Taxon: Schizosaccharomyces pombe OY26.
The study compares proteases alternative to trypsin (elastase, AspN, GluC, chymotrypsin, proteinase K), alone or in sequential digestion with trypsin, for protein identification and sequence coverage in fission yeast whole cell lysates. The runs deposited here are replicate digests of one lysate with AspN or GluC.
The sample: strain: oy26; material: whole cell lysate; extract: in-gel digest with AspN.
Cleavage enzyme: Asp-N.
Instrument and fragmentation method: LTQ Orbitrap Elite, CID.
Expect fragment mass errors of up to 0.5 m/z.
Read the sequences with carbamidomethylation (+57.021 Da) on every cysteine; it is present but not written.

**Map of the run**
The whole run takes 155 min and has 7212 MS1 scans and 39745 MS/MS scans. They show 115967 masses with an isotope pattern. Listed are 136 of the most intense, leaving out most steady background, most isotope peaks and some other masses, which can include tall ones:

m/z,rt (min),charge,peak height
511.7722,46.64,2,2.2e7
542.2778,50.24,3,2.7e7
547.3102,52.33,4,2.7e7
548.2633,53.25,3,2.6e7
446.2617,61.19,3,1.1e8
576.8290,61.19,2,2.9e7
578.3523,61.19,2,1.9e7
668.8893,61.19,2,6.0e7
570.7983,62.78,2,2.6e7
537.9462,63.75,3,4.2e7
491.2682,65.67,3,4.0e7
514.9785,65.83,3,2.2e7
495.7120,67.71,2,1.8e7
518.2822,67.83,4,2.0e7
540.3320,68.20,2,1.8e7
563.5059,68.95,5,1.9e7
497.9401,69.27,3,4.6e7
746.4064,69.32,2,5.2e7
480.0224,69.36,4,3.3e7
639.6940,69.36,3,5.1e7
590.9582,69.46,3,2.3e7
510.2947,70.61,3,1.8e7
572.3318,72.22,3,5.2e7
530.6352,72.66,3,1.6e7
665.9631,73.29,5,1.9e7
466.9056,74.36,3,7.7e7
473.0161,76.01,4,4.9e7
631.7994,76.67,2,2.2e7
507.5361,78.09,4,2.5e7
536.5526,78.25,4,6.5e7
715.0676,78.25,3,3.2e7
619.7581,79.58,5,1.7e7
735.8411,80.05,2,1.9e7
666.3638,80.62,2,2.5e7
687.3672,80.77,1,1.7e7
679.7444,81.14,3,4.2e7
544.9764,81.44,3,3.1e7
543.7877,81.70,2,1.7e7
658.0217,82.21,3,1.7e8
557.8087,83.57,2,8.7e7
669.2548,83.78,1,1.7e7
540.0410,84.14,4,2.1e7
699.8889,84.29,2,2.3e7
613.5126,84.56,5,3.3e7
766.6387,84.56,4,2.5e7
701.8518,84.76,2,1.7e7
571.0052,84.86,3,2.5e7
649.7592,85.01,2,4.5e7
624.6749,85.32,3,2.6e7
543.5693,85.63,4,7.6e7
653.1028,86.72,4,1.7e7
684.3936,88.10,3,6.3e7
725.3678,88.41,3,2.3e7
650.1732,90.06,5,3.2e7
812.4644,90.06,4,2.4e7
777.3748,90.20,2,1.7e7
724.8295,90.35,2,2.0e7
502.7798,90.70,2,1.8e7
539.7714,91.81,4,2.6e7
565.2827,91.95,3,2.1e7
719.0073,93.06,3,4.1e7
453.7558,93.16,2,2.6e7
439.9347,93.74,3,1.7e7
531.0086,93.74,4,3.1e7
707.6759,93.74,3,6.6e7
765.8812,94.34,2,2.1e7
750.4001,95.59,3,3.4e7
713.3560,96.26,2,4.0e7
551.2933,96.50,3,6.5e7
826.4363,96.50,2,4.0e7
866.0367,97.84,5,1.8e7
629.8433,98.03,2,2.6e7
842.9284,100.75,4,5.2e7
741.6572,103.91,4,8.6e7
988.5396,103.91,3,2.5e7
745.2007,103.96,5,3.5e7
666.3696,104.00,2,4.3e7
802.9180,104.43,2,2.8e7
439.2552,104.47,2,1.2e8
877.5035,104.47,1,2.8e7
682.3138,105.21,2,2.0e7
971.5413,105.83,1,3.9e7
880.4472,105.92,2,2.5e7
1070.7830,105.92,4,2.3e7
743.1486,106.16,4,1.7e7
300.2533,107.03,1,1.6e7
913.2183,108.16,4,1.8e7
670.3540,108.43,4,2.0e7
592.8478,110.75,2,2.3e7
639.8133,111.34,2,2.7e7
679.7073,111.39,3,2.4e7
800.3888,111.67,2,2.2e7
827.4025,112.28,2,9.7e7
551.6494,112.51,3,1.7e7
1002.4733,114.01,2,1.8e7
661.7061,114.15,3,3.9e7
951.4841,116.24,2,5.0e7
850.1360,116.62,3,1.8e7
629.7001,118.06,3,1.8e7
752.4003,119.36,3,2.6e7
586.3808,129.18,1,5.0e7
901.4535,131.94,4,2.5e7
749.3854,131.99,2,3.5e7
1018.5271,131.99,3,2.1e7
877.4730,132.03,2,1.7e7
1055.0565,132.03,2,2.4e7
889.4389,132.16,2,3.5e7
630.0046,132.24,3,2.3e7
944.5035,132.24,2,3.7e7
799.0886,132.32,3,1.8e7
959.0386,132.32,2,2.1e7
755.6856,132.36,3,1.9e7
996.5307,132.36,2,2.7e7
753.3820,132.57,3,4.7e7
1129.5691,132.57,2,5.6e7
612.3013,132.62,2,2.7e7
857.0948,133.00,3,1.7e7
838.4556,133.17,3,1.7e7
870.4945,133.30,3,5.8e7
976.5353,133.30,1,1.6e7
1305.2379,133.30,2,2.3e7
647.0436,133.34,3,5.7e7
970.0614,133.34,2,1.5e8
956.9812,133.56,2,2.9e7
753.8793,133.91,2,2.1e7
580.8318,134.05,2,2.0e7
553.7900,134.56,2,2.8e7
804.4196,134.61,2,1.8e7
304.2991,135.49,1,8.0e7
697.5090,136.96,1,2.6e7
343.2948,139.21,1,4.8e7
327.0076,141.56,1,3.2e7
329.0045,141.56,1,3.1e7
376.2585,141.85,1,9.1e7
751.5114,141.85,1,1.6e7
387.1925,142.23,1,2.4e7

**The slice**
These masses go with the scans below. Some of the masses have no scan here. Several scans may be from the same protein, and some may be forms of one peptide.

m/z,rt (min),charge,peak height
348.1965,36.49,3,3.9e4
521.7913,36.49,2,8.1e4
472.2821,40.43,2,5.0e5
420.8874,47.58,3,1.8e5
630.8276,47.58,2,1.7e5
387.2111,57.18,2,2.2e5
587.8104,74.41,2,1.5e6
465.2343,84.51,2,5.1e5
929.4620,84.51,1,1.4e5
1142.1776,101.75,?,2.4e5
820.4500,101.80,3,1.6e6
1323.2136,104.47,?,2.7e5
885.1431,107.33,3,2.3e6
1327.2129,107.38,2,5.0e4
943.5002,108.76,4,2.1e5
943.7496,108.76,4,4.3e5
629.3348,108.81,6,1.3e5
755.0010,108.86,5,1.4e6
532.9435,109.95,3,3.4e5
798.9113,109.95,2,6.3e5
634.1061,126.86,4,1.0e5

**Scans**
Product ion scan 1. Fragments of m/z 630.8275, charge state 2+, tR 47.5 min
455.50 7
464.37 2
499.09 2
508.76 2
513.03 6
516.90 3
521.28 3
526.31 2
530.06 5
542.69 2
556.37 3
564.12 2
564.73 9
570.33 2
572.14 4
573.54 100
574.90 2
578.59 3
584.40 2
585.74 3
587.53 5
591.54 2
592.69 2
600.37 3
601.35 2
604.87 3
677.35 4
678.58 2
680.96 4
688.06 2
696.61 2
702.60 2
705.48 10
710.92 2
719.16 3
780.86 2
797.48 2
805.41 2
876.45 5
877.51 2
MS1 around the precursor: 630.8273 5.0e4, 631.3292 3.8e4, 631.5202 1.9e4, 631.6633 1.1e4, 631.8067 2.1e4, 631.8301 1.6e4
Possible peptides:
1) DIRAQGGVARMS, very high
From: Probable pyridoxal 5'-phosphate synthase subunit PDX1 (snz1, O14027)
Fragment ions: 556.37 -> a5+ | 564.73 -> y11-H2O++ or y11-NH3++ | 573.54 -> y11++ | 677.35 -> y7+ | 797.48 -> b8+ | 805.41 -> y8+ | 876.45 -> y9+ | 877.51 -> y9+ isotope

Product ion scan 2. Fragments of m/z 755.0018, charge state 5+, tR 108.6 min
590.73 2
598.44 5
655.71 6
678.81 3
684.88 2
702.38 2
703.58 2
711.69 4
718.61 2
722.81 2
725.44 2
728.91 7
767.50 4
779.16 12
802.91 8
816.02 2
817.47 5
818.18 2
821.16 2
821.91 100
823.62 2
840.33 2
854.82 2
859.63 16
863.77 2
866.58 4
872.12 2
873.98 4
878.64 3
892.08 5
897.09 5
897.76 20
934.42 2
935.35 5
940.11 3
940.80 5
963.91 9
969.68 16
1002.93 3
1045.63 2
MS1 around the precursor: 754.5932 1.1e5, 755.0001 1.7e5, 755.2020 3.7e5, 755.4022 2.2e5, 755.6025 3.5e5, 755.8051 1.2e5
Possible peptides:
1) DPKILAEVSENLGAAMVGRSVSSLEEKEKLATRGW, high
From: Probable pyridoxal 5'-phosphate synthase subunit PDX1 (snz1, O14027)
Fragment ions: 767.50 -> b7+ | 779.16 -> y21+++ | 821.91 -> y23+++ | 866.58 -> b8+

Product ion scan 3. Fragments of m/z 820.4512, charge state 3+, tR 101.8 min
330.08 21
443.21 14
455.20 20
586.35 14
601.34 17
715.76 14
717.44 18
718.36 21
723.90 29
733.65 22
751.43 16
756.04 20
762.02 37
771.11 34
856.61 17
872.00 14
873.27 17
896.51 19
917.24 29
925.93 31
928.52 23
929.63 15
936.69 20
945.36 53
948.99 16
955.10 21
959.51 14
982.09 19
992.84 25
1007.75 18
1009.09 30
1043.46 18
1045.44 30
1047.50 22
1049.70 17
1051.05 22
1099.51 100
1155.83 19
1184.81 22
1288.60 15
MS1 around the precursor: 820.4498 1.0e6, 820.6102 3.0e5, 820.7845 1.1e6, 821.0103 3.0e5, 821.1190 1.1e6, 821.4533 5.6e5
Possible peptides:
1) (+42.01)-SAEIKGSTQVKAGLAQMLKGGVIM, very high
From: Probable pyridoxal 5'-phosphate synthase subunit PDX1 (snz1, O14027)
Fragment ions: 330.08 -> b3+ | 443.21 -> b4+ | 586.35 -> y6-H2O+ or b11++ | 717.44 -> y7+ | 771.11 -> b23+++ | 872.00 -> b17++ | 873.27 -> y17++ | 928.52 -> b18++ | 945.36 -> y19++ | 959.51 -> y9-NH3+ | 992.84 -> b19++ | 1009.09 -> y20++ | 1043.46 -> b10+ | 1047.50 -> y10+ | 1049.70 -> b21++ | 1099.51 -> b22++ | 1155.83 -> b23++ | 1288.60 -> y13+

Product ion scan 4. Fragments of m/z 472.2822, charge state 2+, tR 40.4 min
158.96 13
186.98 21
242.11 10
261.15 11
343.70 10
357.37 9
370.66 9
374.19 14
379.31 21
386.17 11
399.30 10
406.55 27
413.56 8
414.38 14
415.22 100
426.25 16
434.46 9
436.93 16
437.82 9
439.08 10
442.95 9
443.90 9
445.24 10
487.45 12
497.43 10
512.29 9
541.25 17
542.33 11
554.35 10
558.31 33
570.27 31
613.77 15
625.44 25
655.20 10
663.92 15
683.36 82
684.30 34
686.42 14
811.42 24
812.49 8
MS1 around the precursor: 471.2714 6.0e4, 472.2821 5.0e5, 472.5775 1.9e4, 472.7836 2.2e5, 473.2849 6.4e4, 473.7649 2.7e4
Possible peptides:
1) DAAKAILKN, very high
From: Probable isocitrate dehydrogenase [NADP], mitochondrial (idp1, O14254)
Fragment ions: 158.96 -> a2+ | 186.98 -> b2+ | 261.15 -> y2+ | 343.70 -> y6++ | 374.19 -> y3+ | 379.31 -> y7++ | 386.17 -> b4+ | 415.22 -> y8++ | 541.25 -> y5-NH3+ | 558.31 -> y5+ | 570.27 -> b6+ | 683.36 -> b7+ | 684.30 -> b7+ isotope | 686.42 -> y6+ | 811.42 -> b8+ | 812.49 -> b8+ isotope

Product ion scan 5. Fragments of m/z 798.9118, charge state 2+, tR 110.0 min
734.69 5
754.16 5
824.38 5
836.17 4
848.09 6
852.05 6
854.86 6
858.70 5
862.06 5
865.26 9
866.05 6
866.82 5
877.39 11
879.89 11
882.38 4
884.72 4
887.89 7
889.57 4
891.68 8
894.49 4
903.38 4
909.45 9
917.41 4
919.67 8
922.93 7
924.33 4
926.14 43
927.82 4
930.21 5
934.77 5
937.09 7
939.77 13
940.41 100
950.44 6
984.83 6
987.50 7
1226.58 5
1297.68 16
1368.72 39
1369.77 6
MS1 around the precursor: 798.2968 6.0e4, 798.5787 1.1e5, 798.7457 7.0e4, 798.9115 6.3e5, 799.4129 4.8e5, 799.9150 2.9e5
Possible peptides:
1) DELYTYAKEIAAPI, high
From: Probable pyridoxal 5'-phosphate synthase subunit PDX1 (snz1, O14027)
Fragment ions: 1226.58 -> b10+ | 1297.68 -> b11+ | 1368.72 -> b12+ | 1369.77 -> b12+ isotope

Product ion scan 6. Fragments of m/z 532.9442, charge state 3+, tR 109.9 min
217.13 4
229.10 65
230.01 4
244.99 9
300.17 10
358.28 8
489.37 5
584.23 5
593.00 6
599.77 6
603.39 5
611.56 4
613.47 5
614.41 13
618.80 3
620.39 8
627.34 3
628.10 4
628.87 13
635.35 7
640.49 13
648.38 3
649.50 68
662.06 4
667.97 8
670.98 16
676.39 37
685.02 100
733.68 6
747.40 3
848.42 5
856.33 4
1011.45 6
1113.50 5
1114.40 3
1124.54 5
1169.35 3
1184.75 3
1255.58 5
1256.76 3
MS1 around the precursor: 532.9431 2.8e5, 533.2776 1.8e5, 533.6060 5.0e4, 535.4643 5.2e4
Possible peptides:
1) DELYTYAKEIAAPI, very high
From: Probable pyridoxal 5'-phosphate synthase subunit PDX1 (snz1, O14027)
Fragment ions: 217.13 -> a2+ | 229.10 -> y2+ | 244.99 -> b2+ | 300.17 -> y3+ | 358.28 -> b3+ | 613.47 -> y6+ | 620.39 -> y11++ | 640.49 -> b11-H2O++ | 649.50 -> b11++ | 667.97 -> y12-H2O++ | 685.02 -> b12++ | 733.68 -> b13++ | 856.33 -> b7+ | 1113.50 -> b9+ | 1114.40 -> b9+ isotope

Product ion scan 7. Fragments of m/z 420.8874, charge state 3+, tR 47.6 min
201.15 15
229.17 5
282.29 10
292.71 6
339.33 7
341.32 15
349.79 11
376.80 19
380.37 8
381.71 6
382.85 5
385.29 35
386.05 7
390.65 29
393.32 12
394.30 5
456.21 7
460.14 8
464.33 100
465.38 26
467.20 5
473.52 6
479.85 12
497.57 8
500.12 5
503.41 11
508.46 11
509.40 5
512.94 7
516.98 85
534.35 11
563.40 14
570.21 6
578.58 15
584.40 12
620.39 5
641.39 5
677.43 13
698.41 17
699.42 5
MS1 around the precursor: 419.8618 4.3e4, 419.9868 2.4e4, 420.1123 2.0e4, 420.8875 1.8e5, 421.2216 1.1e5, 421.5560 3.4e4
Possible peptides:
1) DIRAQGGVARMS, very high
From: Probable pyridoxal 5'-phosphate synthase subunit PDX1 (snz1, O14027)
Fragment ions: 201.15 -> a2+ | 229.17 -> b2+ | 282.29 -> y5++ | 292.71 -> b5++ | 339.33 -> y7++ | 349.79 -> b7++ | 385.29 -> b3+ | 393.32 -> y3+ | 456.21 -> b4+ | 464.33 -> y4+ | 465.38 -> y4+ isotope | 512.94 -> b10++ | 516.98 -> y10++ | 563.40 -> y5+ | 578.58 -> b11++ | 584.40 -> b5+ | 620.39 -> y6+ | 641.39 -> b6+ | 677.43 -> y7+ | 698.41 -> b7+ | 699.42 -> b7+ isotope

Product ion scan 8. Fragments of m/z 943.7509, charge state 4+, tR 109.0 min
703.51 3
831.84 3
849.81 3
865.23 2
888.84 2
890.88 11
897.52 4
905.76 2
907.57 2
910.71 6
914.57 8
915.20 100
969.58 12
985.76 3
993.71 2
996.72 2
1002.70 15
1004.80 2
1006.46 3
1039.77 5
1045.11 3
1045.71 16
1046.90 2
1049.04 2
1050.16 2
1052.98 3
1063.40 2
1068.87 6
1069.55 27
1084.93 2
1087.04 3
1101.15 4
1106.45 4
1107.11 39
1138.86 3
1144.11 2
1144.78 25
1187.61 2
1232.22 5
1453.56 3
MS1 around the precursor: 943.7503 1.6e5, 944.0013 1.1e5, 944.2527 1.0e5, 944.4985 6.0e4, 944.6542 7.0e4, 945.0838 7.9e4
Possible peptides:
1) DPKILAEVSENLGAAMVGRSVSSLEEKEKLATRGW as its M+1 isotope, high
From: Probable pyridoxal 5'-phosphate synthase subunit PDX1 (snz1, O14027)
Fragment ions: 703.51 -> y6+ | 910.71 -> y16++ | 969.58 -> y27+++ | 1069.55 -> b21++ | 1453.56 -> y27++

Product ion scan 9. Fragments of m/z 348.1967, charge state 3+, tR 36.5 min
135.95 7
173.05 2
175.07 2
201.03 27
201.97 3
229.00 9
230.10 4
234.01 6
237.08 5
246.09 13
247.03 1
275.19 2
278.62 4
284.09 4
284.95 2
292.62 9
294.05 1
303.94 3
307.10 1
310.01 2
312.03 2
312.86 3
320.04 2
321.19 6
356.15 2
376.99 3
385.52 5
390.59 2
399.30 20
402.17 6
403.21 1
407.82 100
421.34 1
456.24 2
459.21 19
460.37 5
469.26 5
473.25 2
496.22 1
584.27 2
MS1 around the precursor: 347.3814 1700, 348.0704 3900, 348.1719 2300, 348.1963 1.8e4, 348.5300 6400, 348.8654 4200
Relative to scan 7, the neutral mass is about 218.07 Da lighter. The peaks in common include that scan's b5+ and b5++. Shifted by that mass, divided by the ion's charge: that scan's y3+ to 175.07 (y1+ here), y4+ to 246.09 (y2+ here), y6+ to 402.17 (y4+ here), y7+ to 459.21 (y5+ here), y10++ to 407.82 (y8++ here).
Possible peptides:
1) DIRAQGGVAR, very high
From: Probable pyridoxal 5'-phosphate synthase subunit PDX1 (snz1, O14027)
Fragment ions: 175.07 -> y1+ | 201.03 -> a2+ | 246.09 -> y2+ | 292.62 -> b5++ | 399.30 -> b8++ | 402.17 -> y4+ | 403.21 -> y4+ isotope | 407.82 -> y8++ | 459.21 -> y5+ | 460.37 -> y5+ isotope | 584.27 -> b5+

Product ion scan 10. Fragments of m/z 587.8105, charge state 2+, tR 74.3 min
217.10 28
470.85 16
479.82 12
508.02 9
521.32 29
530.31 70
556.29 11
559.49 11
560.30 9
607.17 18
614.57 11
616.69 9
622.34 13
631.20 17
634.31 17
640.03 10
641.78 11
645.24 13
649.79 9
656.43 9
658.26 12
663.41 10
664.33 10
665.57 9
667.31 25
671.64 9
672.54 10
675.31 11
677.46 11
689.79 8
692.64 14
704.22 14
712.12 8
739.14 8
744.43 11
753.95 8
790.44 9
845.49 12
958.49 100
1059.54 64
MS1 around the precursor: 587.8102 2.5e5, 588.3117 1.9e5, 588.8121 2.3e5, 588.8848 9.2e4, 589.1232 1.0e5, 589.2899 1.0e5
Possible peptides:
1) DVGIKCATITP, high
2) VDGIKCATITP, very low
Two adjacent residues could be the other way round.
From: Probable isocitrate dehydrogenase [NADP], mitochondrial (idp1, O14254)
Fragment ions (first sequence): 217.10 -> y2+ | 530.31 -> y10++ or b10++ | 744.43 -> b7+ | 790.44 -> y7+ | 845.49 -> b8+ | 958.49 -> b9+ | 1059.54 -> y10+

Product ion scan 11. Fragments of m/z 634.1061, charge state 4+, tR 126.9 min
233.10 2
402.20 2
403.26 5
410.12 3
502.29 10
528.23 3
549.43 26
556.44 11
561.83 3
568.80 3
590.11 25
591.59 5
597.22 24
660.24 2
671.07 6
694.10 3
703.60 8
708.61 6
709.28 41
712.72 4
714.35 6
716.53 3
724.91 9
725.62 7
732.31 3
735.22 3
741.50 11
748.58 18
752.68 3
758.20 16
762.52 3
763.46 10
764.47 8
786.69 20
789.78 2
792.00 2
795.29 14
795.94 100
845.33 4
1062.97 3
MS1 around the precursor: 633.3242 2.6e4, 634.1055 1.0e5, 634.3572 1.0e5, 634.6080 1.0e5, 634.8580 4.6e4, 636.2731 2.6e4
Possible peptides:
1) DEMTRVIWKIIREKLVLPYM, high
From: Probable isocitrate dehydrogenase [NADP], mitochondrial (idp1, O14254)
Fragment ions: 410.12 -> y3+ | 732.31 -> b6+ | 741.50 -> b18+++ | 762.52 -> b12-H2O++ | 795.94 -> b19+++ | 1062.97 -> b17++

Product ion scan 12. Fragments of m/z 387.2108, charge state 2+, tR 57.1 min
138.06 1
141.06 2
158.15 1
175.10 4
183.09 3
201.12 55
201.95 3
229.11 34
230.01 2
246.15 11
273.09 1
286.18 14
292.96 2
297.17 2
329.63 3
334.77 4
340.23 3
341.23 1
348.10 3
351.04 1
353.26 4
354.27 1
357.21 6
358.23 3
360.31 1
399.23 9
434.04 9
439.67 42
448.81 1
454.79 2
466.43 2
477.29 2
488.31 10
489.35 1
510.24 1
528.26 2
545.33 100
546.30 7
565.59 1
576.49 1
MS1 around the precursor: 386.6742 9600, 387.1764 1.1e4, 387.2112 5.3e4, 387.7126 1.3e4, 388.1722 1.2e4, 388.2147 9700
Possible peptides:
1) DLGIEAR, very high
From: Probable isocitrate dehydrogenase [NADP], mitochondrial (idp1, O14254)
Fragment ions: 175.10 -> y1+ | 201.12 -> a2+ | 229.11 -> b2+ | 246.15 -> y2+ | 286.18 -> b3+ | 329.63 -> y6++ | 357.21 -> y3-H2O+ | 399.23 -> b4+ | 488.31 -> y4+ | 489.35 -> y4+ isotope | 545.33 -> y5+ | 546.30 -> y5+ isotope

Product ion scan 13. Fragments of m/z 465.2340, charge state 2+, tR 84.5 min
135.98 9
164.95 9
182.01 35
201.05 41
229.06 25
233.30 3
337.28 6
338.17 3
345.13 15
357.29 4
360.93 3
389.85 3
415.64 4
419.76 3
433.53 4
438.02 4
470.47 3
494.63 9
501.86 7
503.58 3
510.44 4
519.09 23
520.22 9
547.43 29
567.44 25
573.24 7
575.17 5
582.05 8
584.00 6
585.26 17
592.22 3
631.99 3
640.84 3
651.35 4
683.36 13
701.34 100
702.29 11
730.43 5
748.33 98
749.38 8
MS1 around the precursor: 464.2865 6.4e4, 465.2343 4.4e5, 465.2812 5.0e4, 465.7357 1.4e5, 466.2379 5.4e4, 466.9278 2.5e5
Possible peptides:
1) DIKLDYY, very high
From: Probable isocitrate dehydrogenase [NADP], mitochondrial (idp1, O14254)
Fragment ions: 135.98 -> Imm-Y | 182.01 -> y1+ | 201.05 -> a2+ | 229.06 -> b2+ | 345.13 -> y2+ | 357.29 -> b3+ | 573.24 -> y4+ | 585.26 -> b5+ | 683.36 -> y5-H2O+ | 701.34 -> y5+ | 702.29 -> y5+ isotope | 730.43 -> b6-H2O+ | 748.33 -> b6+ | 749.38 -> b6+ isotope

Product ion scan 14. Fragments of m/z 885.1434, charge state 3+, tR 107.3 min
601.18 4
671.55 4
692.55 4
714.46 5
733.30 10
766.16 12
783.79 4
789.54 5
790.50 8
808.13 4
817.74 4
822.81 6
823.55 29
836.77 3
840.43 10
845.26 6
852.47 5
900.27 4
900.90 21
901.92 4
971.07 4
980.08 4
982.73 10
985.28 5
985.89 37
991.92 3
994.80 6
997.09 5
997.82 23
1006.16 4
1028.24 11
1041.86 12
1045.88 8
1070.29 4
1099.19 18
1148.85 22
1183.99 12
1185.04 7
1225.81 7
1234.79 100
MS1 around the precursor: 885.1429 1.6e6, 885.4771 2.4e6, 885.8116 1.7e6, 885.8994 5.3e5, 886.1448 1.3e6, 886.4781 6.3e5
Possible peptides:
1) DLVKECAQLGRLPVVNFAAGGVATPA, high
From: Probable pyridoxal 5'-phosphate synthase subunit PDX1 (snz1, O14027)
Fragment ions: 714.46 -> y9+ | 766.16 -> b22+++ | 823.55 -> b24+++ | 840.43 -> b15++ | 1006.16 -> b18++ | 1041.86 -> b19++ | 1070.29 -> b20++ | 1183.99 -> b23++

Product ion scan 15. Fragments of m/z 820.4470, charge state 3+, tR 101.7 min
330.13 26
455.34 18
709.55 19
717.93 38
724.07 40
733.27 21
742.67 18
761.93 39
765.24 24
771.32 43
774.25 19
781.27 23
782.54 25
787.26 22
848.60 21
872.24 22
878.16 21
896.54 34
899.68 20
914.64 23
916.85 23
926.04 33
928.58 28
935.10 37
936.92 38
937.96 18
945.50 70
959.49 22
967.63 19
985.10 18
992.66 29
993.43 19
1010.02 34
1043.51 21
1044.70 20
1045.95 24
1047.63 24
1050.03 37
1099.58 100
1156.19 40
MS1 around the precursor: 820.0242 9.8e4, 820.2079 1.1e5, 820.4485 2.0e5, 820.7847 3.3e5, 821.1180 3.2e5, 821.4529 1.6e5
Same precursor as scan 3 and at about the same time. Recurring here: scan 3's b10+, b17++, b18++, b19++, b21++, b22++, y10+ and y19++.
Possible peptides:
1) (+42.01)-SAEIKGSTQVKAGLAQMLKGGVIM, very high
From: Probable pyridoxal 5'-phosphate synthase subunit PDX1 (snz1, O14027)
Fragment ions: 330.13 -> b3+ | 733.27 -> b22+++ or b15-H2O++ | 742.67 -> b15++ | 848.60 -> y8+ | 872.24 -> b17++ | 916.85 -> y18++ | 928.58 -> b18++ | 945.50 -> y19++ | 959.49 -> y9-NH3+ | 992.66 -> b19++ | 1043.51 -> b10+ | 1047.63 -> y10+ | 1050.03 -> b21++ | 1099.58 -> b22++

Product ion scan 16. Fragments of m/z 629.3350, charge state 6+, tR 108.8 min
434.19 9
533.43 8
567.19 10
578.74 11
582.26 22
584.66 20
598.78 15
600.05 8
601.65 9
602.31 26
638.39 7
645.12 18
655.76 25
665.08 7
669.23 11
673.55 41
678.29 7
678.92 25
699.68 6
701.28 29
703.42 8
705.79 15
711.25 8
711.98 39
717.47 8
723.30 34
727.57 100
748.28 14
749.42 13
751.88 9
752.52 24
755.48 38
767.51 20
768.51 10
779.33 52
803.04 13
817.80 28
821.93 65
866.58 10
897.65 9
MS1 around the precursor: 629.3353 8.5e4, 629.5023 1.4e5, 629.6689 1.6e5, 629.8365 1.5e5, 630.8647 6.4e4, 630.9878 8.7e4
The same neutral mass as scan 2, at another charge and at about the same time. The peaks in common include that scan's b7+, b8+ and y23+++.
Possible peptides:
1) DPKILAEVSENLGAAMVGRSVSSLEEKEKLATRGW, high
From: Probable pyridoxal 5'-phosphate synthase subunit PDX1 (snz1, O14027)
Fragment ions: 567.19 -> b5+ | 598.78 -> b11++ | 638.39 -> b6+ | 703.42 -> y6+ | 767.51 -> b7+ | 768.51 -> b7+ isotope | 821.93 -> y23+++ | 866.58 -> b8+

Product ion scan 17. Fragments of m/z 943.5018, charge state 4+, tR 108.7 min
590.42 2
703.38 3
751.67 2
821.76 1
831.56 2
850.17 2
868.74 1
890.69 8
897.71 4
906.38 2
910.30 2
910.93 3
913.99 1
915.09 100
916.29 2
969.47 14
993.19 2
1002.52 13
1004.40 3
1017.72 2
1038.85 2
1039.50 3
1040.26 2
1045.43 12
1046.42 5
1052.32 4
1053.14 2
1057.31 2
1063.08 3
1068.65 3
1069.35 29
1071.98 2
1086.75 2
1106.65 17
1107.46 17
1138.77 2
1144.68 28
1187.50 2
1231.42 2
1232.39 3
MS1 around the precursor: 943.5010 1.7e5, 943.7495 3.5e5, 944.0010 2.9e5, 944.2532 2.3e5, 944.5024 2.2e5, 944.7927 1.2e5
Possible peptides:
1) DPKILAEVSENLGAAMVGRSVSSLEEKEKLATRGW, high
From: Probable pyridoxal 5'-phosphate synthase subunit PDX1 (snz1, O14027)
Fragment ions: 703.38 -> y6+ | 969.47 -> y27+++ | 1002.52 -> y28+++ | 1045.43 -> y29+++ | 1069.35 -> b21++ or y30+++ | 1106.65 -> y31+++ | 1144.68 -> y32+++

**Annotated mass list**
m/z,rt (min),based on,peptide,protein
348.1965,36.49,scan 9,DIRAQGGVAR,snz1
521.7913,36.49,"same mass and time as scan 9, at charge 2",DIRAQGGVAR,snz1
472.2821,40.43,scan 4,DAAKAILKN,idp1
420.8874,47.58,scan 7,DIRAQGGVARMS,snz1
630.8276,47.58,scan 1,DIRAQGGVARMS,snz1
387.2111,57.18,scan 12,DLGIEAR,idp1
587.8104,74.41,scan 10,DVGIKCATITP,idp1
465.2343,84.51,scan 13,DIKLDYY,idp1
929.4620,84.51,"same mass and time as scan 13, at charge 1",DIKLDYY,idp1
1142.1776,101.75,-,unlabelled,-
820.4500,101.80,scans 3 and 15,(+42.01)-SAEIKGSTQVKAGLAQMLKGGVIM,snz1
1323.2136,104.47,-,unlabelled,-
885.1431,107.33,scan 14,DLVKECAQLGRLPVVNFAAGGVATPA,snz1
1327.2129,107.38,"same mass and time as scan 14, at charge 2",DLVKECAQLGRLPVVNFAAGGVATPA,snz1
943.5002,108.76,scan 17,DPKILAEVSENLGAAMVGRSVSSLEEKEKLATRGW,snz1
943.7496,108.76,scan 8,DPKILAEVSENLGAAMVGRSVSSLEEKEKLATRGW as its M+1 isotope,snz1
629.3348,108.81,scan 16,DPKILAEVSENLGAAMVGRSVSSLEEKEKLATRGW,snz1
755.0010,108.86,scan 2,DPKILAEVSENLGAAMVGRSVSSLEEKEKLATRGW,snz1
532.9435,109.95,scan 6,DELYTYAKEIAAPI,snz1
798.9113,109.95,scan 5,DELYTYAKEIAAPI,snz1
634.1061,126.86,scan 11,DEMTRVIWKIIREKLVLPYM,idp1

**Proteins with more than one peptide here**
- Scans 1, 2, 3, 5, 6, 7, 8, 9, 14, 15, 16 and 17: 6 peptides of Probable pyridoxal 5'-phosphate synthase subunit PDX1 (snz1, O14027). These scans cover residues 2-25, 53-64, 182-221 and 262-296 of its 296 residues.
- Scans 4, 10, 11, 12 and 13: 5 peptides of Probable isocitrate dehydrogenase [NADP], mitochondrial (idp1, O14254). These scans cover residues 47-80 and 90-109 of its 439 residues.